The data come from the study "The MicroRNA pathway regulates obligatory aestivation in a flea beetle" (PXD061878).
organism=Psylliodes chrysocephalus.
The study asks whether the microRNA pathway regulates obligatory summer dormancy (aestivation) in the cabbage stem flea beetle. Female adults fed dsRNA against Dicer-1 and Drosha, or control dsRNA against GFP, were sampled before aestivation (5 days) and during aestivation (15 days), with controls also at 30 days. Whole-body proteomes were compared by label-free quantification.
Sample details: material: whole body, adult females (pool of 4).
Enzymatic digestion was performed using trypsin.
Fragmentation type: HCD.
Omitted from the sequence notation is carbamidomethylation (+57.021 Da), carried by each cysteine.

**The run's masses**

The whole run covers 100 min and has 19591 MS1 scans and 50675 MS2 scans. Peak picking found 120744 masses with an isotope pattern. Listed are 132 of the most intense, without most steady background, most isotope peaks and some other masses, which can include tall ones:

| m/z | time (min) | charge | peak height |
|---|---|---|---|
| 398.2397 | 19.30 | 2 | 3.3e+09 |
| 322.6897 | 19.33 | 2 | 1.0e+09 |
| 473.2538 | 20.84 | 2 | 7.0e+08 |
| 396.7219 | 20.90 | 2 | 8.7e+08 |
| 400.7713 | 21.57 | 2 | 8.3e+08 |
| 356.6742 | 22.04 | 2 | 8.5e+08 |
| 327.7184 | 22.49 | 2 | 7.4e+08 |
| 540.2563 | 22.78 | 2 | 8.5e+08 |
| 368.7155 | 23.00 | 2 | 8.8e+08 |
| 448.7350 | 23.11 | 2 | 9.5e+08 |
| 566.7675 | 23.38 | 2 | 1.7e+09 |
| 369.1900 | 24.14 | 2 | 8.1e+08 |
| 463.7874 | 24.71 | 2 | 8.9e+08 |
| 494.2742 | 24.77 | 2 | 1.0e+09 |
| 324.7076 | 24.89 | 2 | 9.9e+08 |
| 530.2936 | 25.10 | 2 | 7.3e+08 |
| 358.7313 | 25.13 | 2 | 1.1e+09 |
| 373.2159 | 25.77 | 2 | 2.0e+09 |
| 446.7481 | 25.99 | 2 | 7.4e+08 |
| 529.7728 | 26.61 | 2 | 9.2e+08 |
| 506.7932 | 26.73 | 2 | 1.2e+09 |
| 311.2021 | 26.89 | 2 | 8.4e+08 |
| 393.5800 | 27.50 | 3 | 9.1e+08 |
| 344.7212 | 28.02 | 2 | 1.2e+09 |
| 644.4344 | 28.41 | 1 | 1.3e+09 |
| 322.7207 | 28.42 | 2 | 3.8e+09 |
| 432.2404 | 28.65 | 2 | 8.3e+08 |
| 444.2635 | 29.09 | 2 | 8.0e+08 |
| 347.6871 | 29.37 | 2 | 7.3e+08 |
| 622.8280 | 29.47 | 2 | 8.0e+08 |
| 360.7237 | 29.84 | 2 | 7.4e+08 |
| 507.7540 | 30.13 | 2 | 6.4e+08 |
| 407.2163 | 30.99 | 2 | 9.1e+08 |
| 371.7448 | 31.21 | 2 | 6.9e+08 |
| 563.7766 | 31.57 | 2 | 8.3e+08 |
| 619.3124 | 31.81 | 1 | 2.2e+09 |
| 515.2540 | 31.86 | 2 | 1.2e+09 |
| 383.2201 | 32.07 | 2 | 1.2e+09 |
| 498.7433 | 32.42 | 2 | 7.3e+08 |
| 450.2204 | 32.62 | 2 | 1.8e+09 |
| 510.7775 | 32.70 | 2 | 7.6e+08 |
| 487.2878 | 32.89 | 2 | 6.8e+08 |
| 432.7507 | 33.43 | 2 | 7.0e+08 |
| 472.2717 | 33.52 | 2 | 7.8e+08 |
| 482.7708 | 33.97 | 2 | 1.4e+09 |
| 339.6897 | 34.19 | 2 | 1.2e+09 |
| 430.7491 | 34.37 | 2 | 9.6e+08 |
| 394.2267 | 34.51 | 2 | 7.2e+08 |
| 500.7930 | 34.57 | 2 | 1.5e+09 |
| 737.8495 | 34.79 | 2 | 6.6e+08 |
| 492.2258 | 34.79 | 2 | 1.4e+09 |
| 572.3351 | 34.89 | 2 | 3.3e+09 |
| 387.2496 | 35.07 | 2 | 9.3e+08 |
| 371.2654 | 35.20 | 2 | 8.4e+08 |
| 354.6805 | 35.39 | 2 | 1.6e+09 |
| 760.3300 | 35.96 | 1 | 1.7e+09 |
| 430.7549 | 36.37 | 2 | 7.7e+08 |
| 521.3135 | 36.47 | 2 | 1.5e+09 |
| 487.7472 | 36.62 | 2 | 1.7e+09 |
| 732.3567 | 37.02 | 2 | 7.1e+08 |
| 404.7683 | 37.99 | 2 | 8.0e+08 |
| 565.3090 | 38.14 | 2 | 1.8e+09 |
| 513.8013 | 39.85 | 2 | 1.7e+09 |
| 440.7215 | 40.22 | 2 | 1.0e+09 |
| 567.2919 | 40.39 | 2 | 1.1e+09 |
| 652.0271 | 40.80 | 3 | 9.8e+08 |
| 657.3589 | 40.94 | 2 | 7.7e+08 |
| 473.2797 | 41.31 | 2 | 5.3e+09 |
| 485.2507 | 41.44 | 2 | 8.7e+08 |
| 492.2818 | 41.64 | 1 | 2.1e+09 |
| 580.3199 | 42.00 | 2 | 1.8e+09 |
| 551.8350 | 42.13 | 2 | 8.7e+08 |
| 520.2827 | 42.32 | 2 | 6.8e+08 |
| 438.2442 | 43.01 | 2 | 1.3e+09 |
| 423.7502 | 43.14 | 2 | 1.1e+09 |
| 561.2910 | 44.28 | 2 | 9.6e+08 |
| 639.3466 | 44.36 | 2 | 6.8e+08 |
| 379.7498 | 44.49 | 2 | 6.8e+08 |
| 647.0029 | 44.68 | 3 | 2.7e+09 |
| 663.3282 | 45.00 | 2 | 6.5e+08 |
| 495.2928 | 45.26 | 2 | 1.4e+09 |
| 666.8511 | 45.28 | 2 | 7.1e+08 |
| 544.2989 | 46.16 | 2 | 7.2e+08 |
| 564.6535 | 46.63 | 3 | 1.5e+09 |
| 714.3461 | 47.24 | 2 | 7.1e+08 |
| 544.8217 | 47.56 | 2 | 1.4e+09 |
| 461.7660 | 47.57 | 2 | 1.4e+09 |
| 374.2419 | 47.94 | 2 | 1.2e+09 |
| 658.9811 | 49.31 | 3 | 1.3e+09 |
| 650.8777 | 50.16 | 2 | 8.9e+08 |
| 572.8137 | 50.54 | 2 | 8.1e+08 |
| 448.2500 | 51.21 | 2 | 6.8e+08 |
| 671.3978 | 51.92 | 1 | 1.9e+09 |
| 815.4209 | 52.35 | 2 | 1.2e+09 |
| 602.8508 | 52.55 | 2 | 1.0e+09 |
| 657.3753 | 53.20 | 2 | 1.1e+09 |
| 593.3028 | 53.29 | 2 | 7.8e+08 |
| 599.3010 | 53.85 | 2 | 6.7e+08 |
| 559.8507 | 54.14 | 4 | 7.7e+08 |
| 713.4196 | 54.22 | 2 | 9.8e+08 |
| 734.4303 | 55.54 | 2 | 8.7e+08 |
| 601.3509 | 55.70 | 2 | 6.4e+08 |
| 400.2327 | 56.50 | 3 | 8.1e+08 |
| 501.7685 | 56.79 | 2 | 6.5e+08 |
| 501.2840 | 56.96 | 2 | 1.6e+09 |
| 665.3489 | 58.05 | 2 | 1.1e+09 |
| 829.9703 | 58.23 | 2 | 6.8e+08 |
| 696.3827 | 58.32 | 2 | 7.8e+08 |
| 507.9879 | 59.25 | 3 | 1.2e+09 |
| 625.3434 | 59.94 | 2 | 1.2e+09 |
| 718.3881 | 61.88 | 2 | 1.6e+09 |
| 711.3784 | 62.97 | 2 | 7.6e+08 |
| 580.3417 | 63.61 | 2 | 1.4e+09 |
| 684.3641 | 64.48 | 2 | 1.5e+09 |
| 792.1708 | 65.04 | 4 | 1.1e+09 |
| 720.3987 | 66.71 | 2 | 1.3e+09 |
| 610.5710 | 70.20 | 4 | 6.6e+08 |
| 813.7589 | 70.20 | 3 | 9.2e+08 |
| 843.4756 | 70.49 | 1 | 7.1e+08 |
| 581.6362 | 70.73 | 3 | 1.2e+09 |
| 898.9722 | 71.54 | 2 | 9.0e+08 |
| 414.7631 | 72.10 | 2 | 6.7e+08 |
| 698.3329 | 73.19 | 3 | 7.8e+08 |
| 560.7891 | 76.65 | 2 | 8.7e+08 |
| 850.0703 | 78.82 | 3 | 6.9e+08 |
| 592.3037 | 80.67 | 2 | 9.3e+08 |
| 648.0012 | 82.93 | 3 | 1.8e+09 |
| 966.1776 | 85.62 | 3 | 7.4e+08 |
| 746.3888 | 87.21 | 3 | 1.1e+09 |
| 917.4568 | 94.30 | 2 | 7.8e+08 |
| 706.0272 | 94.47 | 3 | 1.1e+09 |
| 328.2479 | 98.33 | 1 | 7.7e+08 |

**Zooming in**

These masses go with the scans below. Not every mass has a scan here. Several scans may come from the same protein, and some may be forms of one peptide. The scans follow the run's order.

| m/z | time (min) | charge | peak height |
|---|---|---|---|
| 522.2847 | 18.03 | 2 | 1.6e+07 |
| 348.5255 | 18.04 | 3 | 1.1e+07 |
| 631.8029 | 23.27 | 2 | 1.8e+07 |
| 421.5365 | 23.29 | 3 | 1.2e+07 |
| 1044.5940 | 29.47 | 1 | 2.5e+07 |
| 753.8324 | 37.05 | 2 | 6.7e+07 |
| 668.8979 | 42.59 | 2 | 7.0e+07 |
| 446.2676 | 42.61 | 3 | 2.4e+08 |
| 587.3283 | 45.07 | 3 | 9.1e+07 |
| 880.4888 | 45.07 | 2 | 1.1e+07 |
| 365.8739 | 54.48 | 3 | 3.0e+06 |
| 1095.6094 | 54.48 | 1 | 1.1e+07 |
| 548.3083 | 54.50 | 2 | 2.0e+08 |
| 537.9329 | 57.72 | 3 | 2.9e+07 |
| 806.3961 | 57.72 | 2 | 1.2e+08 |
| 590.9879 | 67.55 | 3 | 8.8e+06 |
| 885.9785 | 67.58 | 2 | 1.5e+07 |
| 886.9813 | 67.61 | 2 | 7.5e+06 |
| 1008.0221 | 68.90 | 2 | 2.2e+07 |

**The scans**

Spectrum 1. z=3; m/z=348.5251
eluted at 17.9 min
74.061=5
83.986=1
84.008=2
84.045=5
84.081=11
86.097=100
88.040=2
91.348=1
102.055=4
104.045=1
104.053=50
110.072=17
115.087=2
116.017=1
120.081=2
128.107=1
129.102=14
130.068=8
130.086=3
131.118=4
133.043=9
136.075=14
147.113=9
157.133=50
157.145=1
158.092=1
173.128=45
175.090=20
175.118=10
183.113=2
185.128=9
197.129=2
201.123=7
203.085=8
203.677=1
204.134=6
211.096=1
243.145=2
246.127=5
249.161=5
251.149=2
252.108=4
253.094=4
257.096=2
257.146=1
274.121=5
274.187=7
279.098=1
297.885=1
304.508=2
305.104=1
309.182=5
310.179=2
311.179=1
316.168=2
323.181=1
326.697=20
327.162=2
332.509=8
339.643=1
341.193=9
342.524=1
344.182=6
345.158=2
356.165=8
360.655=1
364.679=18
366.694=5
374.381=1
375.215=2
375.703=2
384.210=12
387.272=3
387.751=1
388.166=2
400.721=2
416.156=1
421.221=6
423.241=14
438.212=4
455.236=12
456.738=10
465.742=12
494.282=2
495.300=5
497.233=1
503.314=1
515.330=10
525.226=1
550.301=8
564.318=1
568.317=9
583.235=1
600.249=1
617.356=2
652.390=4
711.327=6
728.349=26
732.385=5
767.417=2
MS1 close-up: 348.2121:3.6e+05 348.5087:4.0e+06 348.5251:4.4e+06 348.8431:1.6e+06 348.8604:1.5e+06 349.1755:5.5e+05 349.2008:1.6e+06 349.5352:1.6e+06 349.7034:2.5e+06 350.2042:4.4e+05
Top candidate: IYDHQLVR
Est. probability: 0.99
Peak assignments: immonium Q-17 84.045; immonium L/I 86.097; immonium D 88.040; immonium H 110.072; immonium Y 136.075; y1-17 158.092; y1 175.118; a2 249.161; y2 274.187; y5^2+ 326.697; prec-18^3+ 342.524; y6^2+ 384.210; y3 387.272; int. YDH 416.156; y7-18^2+ 456.738; y7^2+ 465.742; y4 515.330; y5 652.390; y6 767.417
Looks chimeric with: MAICINHGK/3 at m/z 348.51, with y1 147.113; b2 203.085; y2 204.134; b3 316.168; y3 341.193; y4 455.236; y5 568.317; y6 728.349

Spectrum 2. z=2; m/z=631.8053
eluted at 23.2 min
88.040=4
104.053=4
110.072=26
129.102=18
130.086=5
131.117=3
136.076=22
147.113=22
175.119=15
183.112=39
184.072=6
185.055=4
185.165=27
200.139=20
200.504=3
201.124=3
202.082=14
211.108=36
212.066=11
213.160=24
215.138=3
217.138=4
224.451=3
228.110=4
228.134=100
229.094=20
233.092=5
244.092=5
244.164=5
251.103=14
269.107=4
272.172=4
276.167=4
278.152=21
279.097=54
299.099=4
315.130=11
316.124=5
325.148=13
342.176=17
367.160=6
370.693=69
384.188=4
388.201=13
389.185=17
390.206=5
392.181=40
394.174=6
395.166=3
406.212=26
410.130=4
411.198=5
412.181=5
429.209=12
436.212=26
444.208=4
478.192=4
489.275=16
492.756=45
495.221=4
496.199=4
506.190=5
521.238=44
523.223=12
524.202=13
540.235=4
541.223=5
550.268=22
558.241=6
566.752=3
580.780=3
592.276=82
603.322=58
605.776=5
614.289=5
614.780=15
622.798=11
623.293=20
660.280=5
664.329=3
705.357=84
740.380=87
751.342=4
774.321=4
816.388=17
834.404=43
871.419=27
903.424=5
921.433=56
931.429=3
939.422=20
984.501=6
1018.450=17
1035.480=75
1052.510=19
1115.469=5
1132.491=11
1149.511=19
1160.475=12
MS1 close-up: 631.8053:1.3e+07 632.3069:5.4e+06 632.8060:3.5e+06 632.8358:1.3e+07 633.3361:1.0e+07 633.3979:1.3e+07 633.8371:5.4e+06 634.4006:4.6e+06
Top candidate: LNNSELADQMK
Est. probability: 0.99
Peak assignments: immonium D 88.040; immonium M 104.053; y1-18 129.102; y1-17 130.086; y1 147.113; int. NS-18 184.072; a2 200.139; int. NS 202.082; b2-17 211.108; b2 228.134; int. NN 229.094; int. DQ 244.092; y2 278.152; int. ADQ 315.130; int. NNS 316.124; b3-17 325.148; b3 342.176; y3-18 388.201; y3-17 389.185; y3 406.212; b4-18 411.198; b4-17 412.181; b4 429.209; int. NSEL 444.208; y4 521.238; b5-18 540.235; b5-17 541.223; y10-17^2+ 566.752; y5 592.276; prec-18^2+ 622.798; prec-17^2+ 623.293; y6 705.357; y7-18 816.388; y7 834.404; y8-18 903.424; y8 921.433; y9-17 1018.450; y9 1035.480; y10-17 1132.491; y10 1149.511

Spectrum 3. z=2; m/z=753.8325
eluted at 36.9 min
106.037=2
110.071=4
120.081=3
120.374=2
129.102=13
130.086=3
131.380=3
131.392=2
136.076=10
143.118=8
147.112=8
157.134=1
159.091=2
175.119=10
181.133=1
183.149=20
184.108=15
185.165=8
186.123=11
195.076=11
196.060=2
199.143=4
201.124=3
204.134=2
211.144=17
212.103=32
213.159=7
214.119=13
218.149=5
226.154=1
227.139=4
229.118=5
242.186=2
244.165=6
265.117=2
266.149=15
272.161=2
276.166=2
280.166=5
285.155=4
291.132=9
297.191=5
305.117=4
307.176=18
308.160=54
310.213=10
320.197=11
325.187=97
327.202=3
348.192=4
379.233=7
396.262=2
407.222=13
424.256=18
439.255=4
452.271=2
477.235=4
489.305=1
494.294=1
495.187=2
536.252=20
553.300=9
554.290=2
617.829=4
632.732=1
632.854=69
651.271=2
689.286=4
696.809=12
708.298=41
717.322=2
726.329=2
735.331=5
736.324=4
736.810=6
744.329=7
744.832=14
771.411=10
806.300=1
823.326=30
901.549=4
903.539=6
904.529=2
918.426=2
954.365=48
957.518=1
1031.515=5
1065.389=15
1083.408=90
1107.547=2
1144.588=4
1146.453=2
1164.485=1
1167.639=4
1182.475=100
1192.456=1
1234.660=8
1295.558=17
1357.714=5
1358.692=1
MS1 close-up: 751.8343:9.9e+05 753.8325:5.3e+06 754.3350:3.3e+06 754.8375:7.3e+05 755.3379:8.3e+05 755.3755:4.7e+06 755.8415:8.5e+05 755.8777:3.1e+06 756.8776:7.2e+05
Top candidate: NPIVEMDGDEMTR
Est. probability: 0.99
Peak assignments: y1 175.119; int. PI-28 183.149; a2 184.108; int. IV-28 185.165; b2-17 195.076; int. VE-28 201.124; int. PI 211.144; b2 212.103; int. IV 213.159; int. VE 229.118; y2 276.166; a3 297.191; b3-18 307.176; b3-17 308.160; int. PIV 310.213; b3 325.187; a4 396.262; b4 424.256; int. PIVE 439.255; y4 536.252; b5 553.300; y5 651.271; y12^2+ 696.809; y6 708.298; prec-18^2+ 744.832; y7-17 806.300; y7 823.326; y8 954.365; y9-18 1065.389; y9 1083.408; y10 1182.475; y11 1295.558

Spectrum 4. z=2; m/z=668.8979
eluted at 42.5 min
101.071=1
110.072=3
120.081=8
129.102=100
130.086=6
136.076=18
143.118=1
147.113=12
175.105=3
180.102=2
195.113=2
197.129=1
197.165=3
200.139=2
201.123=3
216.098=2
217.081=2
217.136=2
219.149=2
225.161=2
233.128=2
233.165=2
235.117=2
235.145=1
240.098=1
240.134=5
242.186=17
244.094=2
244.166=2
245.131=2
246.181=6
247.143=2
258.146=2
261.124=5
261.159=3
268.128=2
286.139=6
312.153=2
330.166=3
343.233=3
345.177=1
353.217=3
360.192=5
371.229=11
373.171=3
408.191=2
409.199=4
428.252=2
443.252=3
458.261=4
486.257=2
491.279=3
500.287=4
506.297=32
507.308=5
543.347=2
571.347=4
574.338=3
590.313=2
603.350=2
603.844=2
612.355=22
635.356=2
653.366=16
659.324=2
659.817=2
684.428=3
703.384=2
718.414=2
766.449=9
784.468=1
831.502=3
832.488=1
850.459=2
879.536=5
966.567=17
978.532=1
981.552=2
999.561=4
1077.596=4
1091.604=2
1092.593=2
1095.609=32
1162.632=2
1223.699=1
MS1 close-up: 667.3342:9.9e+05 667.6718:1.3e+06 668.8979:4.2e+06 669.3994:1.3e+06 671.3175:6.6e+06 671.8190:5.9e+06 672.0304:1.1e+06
Top candidate: IKESLIFPYVK
Est. probability: 0.99
Peak assignments: immonium F 120.081; y1-18 129.102; y1-17 130.086; immonium Y 136.076; y1 147.113; int. SL 201.123; int. ES 217.081; b2-17 225.161; int. PY-28 233.128; int. IF-28 233.165; int. KE-18 240.134; b2 242.186; int. FP 245.131; y2 246.181; int. KE 258.146; int. PY 261.124; int. IF 261.159; int. ESL-18 312.153; int. ESL 330.166; a3 343.233; int. KES 345.177; b3-18 353.217; int. PYV 360.192; b3 371.229; int. FPY 408.191; int. ESLI 443.252; b4 458.261; y4 506.297; a5 543.347; b5 571.347; y10-18^2+ 603.350; y10-17^2+ 603.844; y10^2+ 612.355; y5 653.366; b6 684.428; y6 766.449; b7 831.502; y7 879.536; y8 966.567; y9-18 1077.596; b9 1091.604; y9 1095.609; y10 1223.699

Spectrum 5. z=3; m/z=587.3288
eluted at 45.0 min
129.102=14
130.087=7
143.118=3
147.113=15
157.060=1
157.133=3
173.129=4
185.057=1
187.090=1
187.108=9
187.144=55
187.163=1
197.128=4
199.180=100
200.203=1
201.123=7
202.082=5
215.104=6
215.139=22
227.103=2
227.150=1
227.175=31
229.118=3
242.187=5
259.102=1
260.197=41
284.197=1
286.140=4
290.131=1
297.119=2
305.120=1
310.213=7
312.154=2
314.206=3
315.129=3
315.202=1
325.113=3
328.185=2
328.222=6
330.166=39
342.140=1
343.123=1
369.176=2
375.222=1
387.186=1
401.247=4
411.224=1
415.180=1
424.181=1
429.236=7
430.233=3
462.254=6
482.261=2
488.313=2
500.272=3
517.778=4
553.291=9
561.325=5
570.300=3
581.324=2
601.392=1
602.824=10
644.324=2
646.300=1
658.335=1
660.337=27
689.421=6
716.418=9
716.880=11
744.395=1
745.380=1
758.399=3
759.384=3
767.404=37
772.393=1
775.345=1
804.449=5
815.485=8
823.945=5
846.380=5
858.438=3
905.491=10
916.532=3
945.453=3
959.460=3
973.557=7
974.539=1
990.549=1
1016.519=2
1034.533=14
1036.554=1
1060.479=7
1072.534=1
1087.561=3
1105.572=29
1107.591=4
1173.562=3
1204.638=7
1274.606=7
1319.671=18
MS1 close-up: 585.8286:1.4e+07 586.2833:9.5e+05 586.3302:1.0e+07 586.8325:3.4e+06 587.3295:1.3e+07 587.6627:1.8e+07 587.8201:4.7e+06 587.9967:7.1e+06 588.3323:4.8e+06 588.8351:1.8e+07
Top candidate: IITIDVAETDKVSDLK
Est. probability: 0.99
Peak assignments: y1-18 129.102; y1-17 130.087; y1 147.113; int. VS 187.108; int. IT-28 187.144; int. IT-18 197.128; a2 199.180; int. ID-28 201.123; int. DV 215.104; int. IT 215.139; b2 227.175; int. ID 229.118; y2-18 242.187; y2 260.197; int. DVA 286.140; b3-18 310.213; int. TID-18 312.154; int. KVS 315.202; int. IDV 328.185; b3 328.222; int. TID 330.166; y3 375.222; int. DVAE 415.180; int. TIDV 429.236; y4 462.254; y9^2+ 517.778; y10^2+ 553.291; y5 561.325; prec-18^3+ 581.324; y11^2+ 602.824; y12^2+ 660.337; y6 689.421; y13^2+ 716.880; y14-18^2+ 758.399; y14^2+ 767.404; y7 804.449; y15^2+ 823.945; y8 905.491; y9-18 1016.519; y9 1034.533; y10-18 1087.561; y10 1105.572; y11 1204.638; y12 1319.671

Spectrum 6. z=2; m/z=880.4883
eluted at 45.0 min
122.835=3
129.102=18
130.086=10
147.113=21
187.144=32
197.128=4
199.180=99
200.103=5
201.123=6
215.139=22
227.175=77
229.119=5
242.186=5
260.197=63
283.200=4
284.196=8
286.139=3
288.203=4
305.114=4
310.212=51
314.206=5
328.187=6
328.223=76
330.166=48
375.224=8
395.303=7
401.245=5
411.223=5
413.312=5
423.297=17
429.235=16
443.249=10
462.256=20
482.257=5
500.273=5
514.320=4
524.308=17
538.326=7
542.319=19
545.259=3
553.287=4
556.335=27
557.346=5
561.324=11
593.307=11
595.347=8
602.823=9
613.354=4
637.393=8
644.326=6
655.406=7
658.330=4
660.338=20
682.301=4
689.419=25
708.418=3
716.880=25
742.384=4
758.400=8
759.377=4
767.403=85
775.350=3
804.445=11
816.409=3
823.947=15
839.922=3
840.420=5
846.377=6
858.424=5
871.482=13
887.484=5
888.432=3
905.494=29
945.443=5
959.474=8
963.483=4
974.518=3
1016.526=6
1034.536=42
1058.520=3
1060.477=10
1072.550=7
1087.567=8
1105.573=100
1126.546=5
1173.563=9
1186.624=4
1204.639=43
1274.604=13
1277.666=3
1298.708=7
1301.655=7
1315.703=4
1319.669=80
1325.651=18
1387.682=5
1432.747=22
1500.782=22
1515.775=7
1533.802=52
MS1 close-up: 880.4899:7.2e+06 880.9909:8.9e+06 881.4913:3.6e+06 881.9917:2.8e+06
Same neutral mass as scan 5, in a different charge state and at about the same time. Shared peaks include that scan's y10^2+, y11, y11^2+, y12, y12^2+, y13^2+, y14^2+ and y15^2+.
Top candidate: IITIDVAETDKVSDLK
Est. probability: 0.99
Peak assignments: y1-18 129.102; y1-17 130.086; y1 147.113; int. IT-28 187.144; int. IT-18 197.128; a2 199.180; int. ID-28 201.123; int. IT 215.139; b2 227.175; int. ID 229.119; y2-18 242.186; y2 260.197; int. DVA 286.139; b3-18 310.212; int. IDV 328.187; b3 328.223; int. TID 330.166; y3 375.224; b4-18 423.297; int. TIDV 429.235; int. ITID 443.249; y4 462.256; b5-18 538.326; y10^2+ 553.287; b5 556.335; y5 561.324; y11^2+ 602.823; b6-18 637.393; b6 655.406; y12^2+ 660.338; y6 689.419; y13^2+ 716.880; b14-17^2+ 742.384; y14-18^2+ 758.400; y14^2+ 767.403; y7 804.445; y15^2+ 823.947; prec-18^2+ 871.482; y8-18 887.484; y8 905.494; y9-18 1016.526; y9 1034.536; y10-18 1087.567; y10 1105.573; y11-18 1186.624; y11 1204.639; b12 1298.708; y12-18 1301.655; y12 1319.669; y13 1432.747; b14 1500.782; y14 1533.802

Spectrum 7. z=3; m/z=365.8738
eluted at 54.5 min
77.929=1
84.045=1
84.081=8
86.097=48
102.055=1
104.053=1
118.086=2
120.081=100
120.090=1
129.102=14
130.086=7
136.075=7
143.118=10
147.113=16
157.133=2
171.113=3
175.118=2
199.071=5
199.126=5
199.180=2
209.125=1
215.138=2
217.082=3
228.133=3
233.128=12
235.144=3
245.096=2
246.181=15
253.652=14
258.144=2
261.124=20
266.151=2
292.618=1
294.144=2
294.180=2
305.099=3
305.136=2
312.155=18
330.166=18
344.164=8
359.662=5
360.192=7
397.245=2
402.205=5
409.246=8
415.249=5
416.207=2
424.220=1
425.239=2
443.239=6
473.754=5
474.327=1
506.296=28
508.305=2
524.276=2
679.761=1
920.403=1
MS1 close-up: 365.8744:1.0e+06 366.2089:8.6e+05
Relative to scan 4, the neutral mass is about 241.18 Da lighter. Recurring here: scan 4's y1, y2 and y4. Shifted by that mass: that scan's b4 to 217.082 (b2 here), b5 to 330.166 (b3 here).
Top candidate: ESLIFPYVK
Est. probability: 0.99
Peak assignments: immonium E-18 84.045; immonium K-17 84.081; immonium L/I 86.097; a1 102.055; immonium F 120.081; y1-18 129.102; y1-17 130.086; immonium Y 136.075; y1 147.113; b2-18 199.071; b2 217.082; int. PY-28 233.128; y2 246.181; y4^2+ 253.652; int. PY 261.124; b3-18 312.155; b3 330.166; int. PYV 360.192; y3 409.246; b4-18 425.239; y4 506.296

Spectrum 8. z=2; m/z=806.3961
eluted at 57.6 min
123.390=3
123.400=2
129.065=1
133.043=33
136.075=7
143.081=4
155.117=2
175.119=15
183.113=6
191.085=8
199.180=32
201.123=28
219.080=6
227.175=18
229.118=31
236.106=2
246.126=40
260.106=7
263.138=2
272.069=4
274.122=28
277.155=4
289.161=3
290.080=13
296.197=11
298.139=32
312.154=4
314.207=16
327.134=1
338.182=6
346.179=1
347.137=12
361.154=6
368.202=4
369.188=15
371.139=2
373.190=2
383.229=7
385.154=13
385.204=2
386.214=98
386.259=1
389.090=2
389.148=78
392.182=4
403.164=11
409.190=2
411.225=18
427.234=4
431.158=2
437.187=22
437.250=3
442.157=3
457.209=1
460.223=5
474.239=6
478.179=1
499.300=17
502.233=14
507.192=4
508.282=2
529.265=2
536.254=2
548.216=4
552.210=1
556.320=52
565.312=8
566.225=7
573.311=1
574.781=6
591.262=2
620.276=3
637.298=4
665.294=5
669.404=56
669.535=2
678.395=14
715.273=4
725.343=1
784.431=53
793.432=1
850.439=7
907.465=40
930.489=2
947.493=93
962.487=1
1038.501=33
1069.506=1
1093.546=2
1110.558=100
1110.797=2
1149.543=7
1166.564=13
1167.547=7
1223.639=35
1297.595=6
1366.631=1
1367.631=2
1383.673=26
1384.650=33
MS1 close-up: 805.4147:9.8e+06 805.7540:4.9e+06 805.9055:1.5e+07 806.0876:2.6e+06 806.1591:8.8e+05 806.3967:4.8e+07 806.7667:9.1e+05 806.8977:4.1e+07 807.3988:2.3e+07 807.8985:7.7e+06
Top candidate: VECLYYDLGLPNR
Est. probability: 0.99
Peak assignments: immonium C(cam) 133.043; immonium Y 136.075; y1 175.119; a2 201.123; b2 229.118; int. CL-28 246.126; int. EC-18 272.069; int. CL 274.122; int. LY 277.155; y2 289.161; int. EC 290.080; int. YY 327.134; a3 361.154; y3-18 368.202; y3-17 369.188; b3-18 371.139; int. ECL-18 385.154; y3 386.214; b3 389.148; int. YDL 392.182; int. ECL 403.164; int. CLY 437.187; a4 474.239; y4 499.300; b4 502.233; y5 556.320; int. ECLY 566.225; a5 637.298; b5 665.294; y6 669.404; y7 784.431; y8 947.493; y9 1110.558; y10 1223.639; y11 1383.673
Looks chimeric with: IISMQMGGDLGAVYR/2 at m/z 805.91, with b2 227.175; b3 314.207; y2 338.182; y3 437.250; y5 565.312; y6 678.395; y8 850.439; y9 907.465; y10 1038.501; y11 1166.564; y12 1297.595

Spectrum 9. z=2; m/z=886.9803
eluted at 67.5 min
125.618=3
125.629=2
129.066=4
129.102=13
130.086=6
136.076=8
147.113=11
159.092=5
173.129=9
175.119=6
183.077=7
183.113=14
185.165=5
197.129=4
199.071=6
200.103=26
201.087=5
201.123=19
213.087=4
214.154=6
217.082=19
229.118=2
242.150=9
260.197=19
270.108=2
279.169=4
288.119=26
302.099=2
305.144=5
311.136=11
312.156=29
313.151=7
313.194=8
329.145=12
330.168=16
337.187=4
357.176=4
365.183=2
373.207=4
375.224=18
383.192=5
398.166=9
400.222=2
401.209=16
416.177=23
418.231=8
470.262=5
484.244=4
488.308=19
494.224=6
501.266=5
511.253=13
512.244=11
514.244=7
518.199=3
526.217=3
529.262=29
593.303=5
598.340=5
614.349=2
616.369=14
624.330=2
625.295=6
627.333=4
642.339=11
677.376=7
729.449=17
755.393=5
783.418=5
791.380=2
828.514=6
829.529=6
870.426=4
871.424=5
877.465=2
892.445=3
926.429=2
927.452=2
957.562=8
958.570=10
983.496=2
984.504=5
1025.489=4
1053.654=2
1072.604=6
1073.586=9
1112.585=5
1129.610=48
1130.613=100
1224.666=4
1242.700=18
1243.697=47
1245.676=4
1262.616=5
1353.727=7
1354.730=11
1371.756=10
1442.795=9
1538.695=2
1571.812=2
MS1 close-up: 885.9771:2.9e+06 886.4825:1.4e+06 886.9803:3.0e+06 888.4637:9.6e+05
Top candidate: ISEAQIGDEVLQLDLK picked at isotope +2
Est. probability: 0.99
Peak assignments: y1-18 129.102; y1-17 130.086; y1 147.113; a2 173.129; int. EA-18 183.077; b2-18 183.113; int. SE-18 199.071; int. AQ 200.103; int. EA 201.087; b2 201.123; int. QI-28 214.154; int. SE 217.082; int. EV 229.118; int. QI 242.150; y2 260.197; int. SEA-18 270.108; int. SEA 288.119; int. GDE 302.099; int. EAQ-18 311.136; b3-18 312.156; int. EAQ 329.145; b3 330.168; int. QLD 357.176; a4 373.207; y3 375.224; b4-18 383.192; b4 401.209; int. SEAQ 416.177; int. EVLQ 470.262; y4 488.308; a5 501.266; b5-18 511.253; b5 529.262; a6 614.349; y5 616.369; b6-18 624.330; b6 642.339; y6 729.449; y7 828.514; prec-17^2+ 877.465; y8 957.562; y8 M+1 958.570; b10-17 1025.489; y10-17 1112.585; y10 1129.610; y10 M+1 1130.613; y11 1242.700; y11 M+1 1243.697; y12-17 1353.727; y12-17 M+1 1354.730

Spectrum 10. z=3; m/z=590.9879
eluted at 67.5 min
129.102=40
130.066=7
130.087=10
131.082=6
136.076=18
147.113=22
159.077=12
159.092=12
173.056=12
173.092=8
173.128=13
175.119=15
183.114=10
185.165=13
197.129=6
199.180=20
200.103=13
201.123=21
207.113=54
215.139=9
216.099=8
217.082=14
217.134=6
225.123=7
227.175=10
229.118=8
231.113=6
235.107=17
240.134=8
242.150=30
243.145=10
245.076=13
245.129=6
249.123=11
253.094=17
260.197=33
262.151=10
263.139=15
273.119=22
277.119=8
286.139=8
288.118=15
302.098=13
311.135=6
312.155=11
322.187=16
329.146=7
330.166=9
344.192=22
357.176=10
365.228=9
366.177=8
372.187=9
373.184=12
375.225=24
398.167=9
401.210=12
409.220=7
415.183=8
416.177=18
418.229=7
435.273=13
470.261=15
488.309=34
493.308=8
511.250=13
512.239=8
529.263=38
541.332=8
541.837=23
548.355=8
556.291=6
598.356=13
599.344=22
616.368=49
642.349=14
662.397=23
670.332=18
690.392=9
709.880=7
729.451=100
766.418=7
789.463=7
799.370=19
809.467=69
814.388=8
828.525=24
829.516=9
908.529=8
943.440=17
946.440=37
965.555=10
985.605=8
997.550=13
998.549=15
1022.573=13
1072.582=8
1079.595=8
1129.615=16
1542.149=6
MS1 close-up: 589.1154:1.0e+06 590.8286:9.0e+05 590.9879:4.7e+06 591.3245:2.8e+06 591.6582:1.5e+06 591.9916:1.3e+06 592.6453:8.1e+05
Top candidate: ISEAQIGDEVLQLDLK
Est. probability: 0.99
Peak assignments: y1-18 129.102; y1-17 130.087; y1 147.113; a2 173.128; b2-18 183.114; b2 201.123; y2 260.197; int. IGD 286.139; int. SEA 288.118; int. GDE 302.098; int. EAQ-18 311.135; b3-18 312.155; int. EAQ 329.146; b3 330.166; int. QLD 357.176; y6^2+ 365.228; y3 375.225; b4 401.210; int. IGDE 415.183; int. SEAQ 416.177; int. EVLQ 470.261; y4 488.309; b5-18 511.250; b5-17 512.239; b5 529.263; y5-18 598.356; y5-17 599.344; y5 616.368; b6 642.349; y6 729.451; b8 814.388; y7 828.525; b9 943.440; y9 1072.582; y10 1129.615

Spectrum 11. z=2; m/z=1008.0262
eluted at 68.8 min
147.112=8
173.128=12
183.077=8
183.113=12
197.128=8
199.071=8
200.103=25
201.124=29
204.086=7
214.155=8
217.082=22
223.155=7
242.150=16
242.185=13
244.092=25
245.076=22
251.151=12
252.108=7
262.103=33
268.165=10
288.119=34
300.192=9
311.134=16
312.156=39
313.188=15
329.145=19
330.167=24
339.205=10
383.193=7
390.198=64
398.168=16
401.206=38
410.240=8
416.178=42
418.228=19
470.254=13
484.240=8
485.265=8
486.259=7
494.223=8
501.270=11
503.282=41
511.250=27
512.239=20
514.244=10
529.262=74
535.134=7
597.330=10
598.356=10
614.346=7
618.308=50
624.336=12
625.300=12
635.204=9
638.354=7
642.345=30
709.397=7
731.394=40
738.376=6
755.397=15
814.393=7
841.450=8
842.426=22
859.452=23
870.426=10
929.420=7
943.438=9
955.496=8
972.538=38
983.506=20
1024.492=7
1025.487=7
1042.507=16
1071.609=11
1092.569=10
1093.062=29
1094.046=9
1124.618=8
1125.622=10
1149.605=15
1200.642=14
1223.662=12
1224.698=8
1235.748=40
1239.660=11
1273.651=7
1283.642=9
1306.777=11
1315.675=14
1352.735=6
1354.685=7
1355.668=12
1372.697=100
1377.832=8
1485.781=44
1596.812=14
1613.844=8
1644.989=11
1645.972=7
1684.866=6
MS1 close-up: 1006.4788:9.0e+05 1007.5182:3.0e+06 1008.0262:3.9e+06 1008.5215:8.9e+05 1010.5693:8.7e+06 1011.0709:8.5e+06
Top candidate: ISEAQIGDEVLQLDLKQD picked at isotope +1
Est. probability: 0.99
Peak assignments: a2 173.128; b2-18 183.113; int. SE-18 199.071; int. AQ 200.103; b2 201.124; int. QI-28 214.155; int. SE 217.082; int. QI 242.150; int. LK 242.185; y2-18 244.092; y2-17 245.076; y2 262.103; int. SEA 288.119; int. EAQ-18 311.134; b3-18 312.156; int. AQI 313.188; int. EAQ 329.145; b3 330.167; b4-18 383.193; y3 390.198; b4 401.206; int. SEAQ 416.178; y4-17 486.259; a5 501.270; y4 503.282; b5-18 511.250; b5-17 512.239; b5 529.262; y5 618.308; b6-18 624.336; b6 642.345; y6 731.394; b8 814.393; y7-18 841.450; y7-17 842.426; y7 859.452; b9 943.438; y8 972.538; b10-18 1024.492; b10-17 1025.487; b10 1042.507; y9 1071.609; y10 1200.642; b12 1283.642; y11 1315.675; y12-18 1354.685; y12-17 1355.668; y12 1372.697; y13 1485.781; y14-17 1596.812; y14 1613.844; y15 1684.866

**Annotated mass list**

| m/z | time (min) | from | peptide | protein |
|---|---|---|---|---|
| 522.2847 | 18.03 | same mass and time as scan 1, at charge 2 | IYDHQLVR | Ubiquitin-like domain-containing protein (A0A9P0GA22) |
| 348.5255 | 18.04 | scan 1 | IYDHQLVR | Ubiquitin-like domain-containing protein (A0A9P0GA22) |
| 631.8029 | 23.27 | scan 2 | LNNSELADQMK | Ubiquitin-like domain-containing protein (A0A9P0GA22) |
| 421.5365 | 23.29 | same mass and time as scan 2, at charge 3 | LNNSELADQMK | Ubiquitin-like domain-containing protein (A0A9P0GA22) |
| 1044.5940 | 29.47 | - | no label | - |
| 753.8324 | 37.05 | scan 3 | NPIVEMDGDEMTR | Isocitrate dehydrogenase [NADP] (A0A9P0CM69) |
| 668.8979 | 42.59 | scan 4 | IKESLIFPYVK | Isocitrate dehydrogenase [NADP] (A0A9P0CM69) |
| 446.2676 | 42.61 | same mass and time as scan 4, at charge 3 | IKESLIFPYVK | Isocitrate dehydrogenase [NADP] (A0A9P0CM69) |
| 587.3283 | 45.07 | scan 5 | IITIDVAETDKVSDLK | Ubiquitin-like domain-containing protein (A0A9P0GA22) |
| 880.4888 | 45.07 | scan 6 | IITIDVAETDKVSDLK | Ubiquitin-like domain-containing protein (A0A9P0GA22) |
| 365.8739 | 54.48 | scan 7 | ESLIFPYVK | Isocitrate dehydrogenase [NADP] (A0A9P0CM69) |
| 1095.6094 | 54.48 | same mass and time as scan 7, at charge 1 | ESLIFPYVK | Isocitrate dehydrogenase [NADP] (A0A9P0CM69) |
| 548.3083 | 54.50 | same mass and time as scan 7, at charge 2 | ESLIFPYVK | Isocitrate dehydrogenase [NADP] (A0A9P0CM69) |
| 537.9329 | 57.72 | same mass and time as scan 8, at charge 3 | VECLYYDLGLPNR | Isocitrate dehydrogenase [NADP] (A0A9P0CM69) |
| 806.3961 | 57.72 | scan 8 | VECLYYDLGLPNR | Isocitrate dehydrogenase [NADP] (A0A9P0CM69) |
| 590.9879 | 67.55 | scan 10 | ISEAQIGDEVLQLDLK | Ubiquitin-like domain-containing protein (A0A9P0GA22) |
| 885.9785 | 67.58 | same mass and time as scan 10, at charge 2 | ISEAQIGDEVLQLDLK | Ubiquitin-like domain-containing protein (A0A9P0GA22) |
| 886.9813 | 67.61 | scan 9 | ISEAQIGDEVLQLDLK picked at isotope +2 | Ubiquitin-like domain-containing protein (A0A9P0GA22) |
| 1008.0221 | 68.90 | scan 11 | ISEAQIGDEVLQLDLKQD picked at isotope +1 | Ubiquitin-like domain-containing protein (A0A9P0GA22) |

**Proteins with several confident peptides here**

- Scans 1, 2, 5, 6, 9, 10 and 11: 5 peptides of Ubiquitin-like domain-containing protein (PSYICH_LOCUS4333, A0A9P0GA22). These scans cover residues 13-28, 31-38 and 46-74 of its 74 residues.
- Scans 3, 4, 7 and 8: 4 peptides of Isocitrate dehydrogenase [NADP] (PSYICH_LOCUS5210, A0A9P0CM69). These scans cover residues 42-54 and 60-83 of its 441 residues.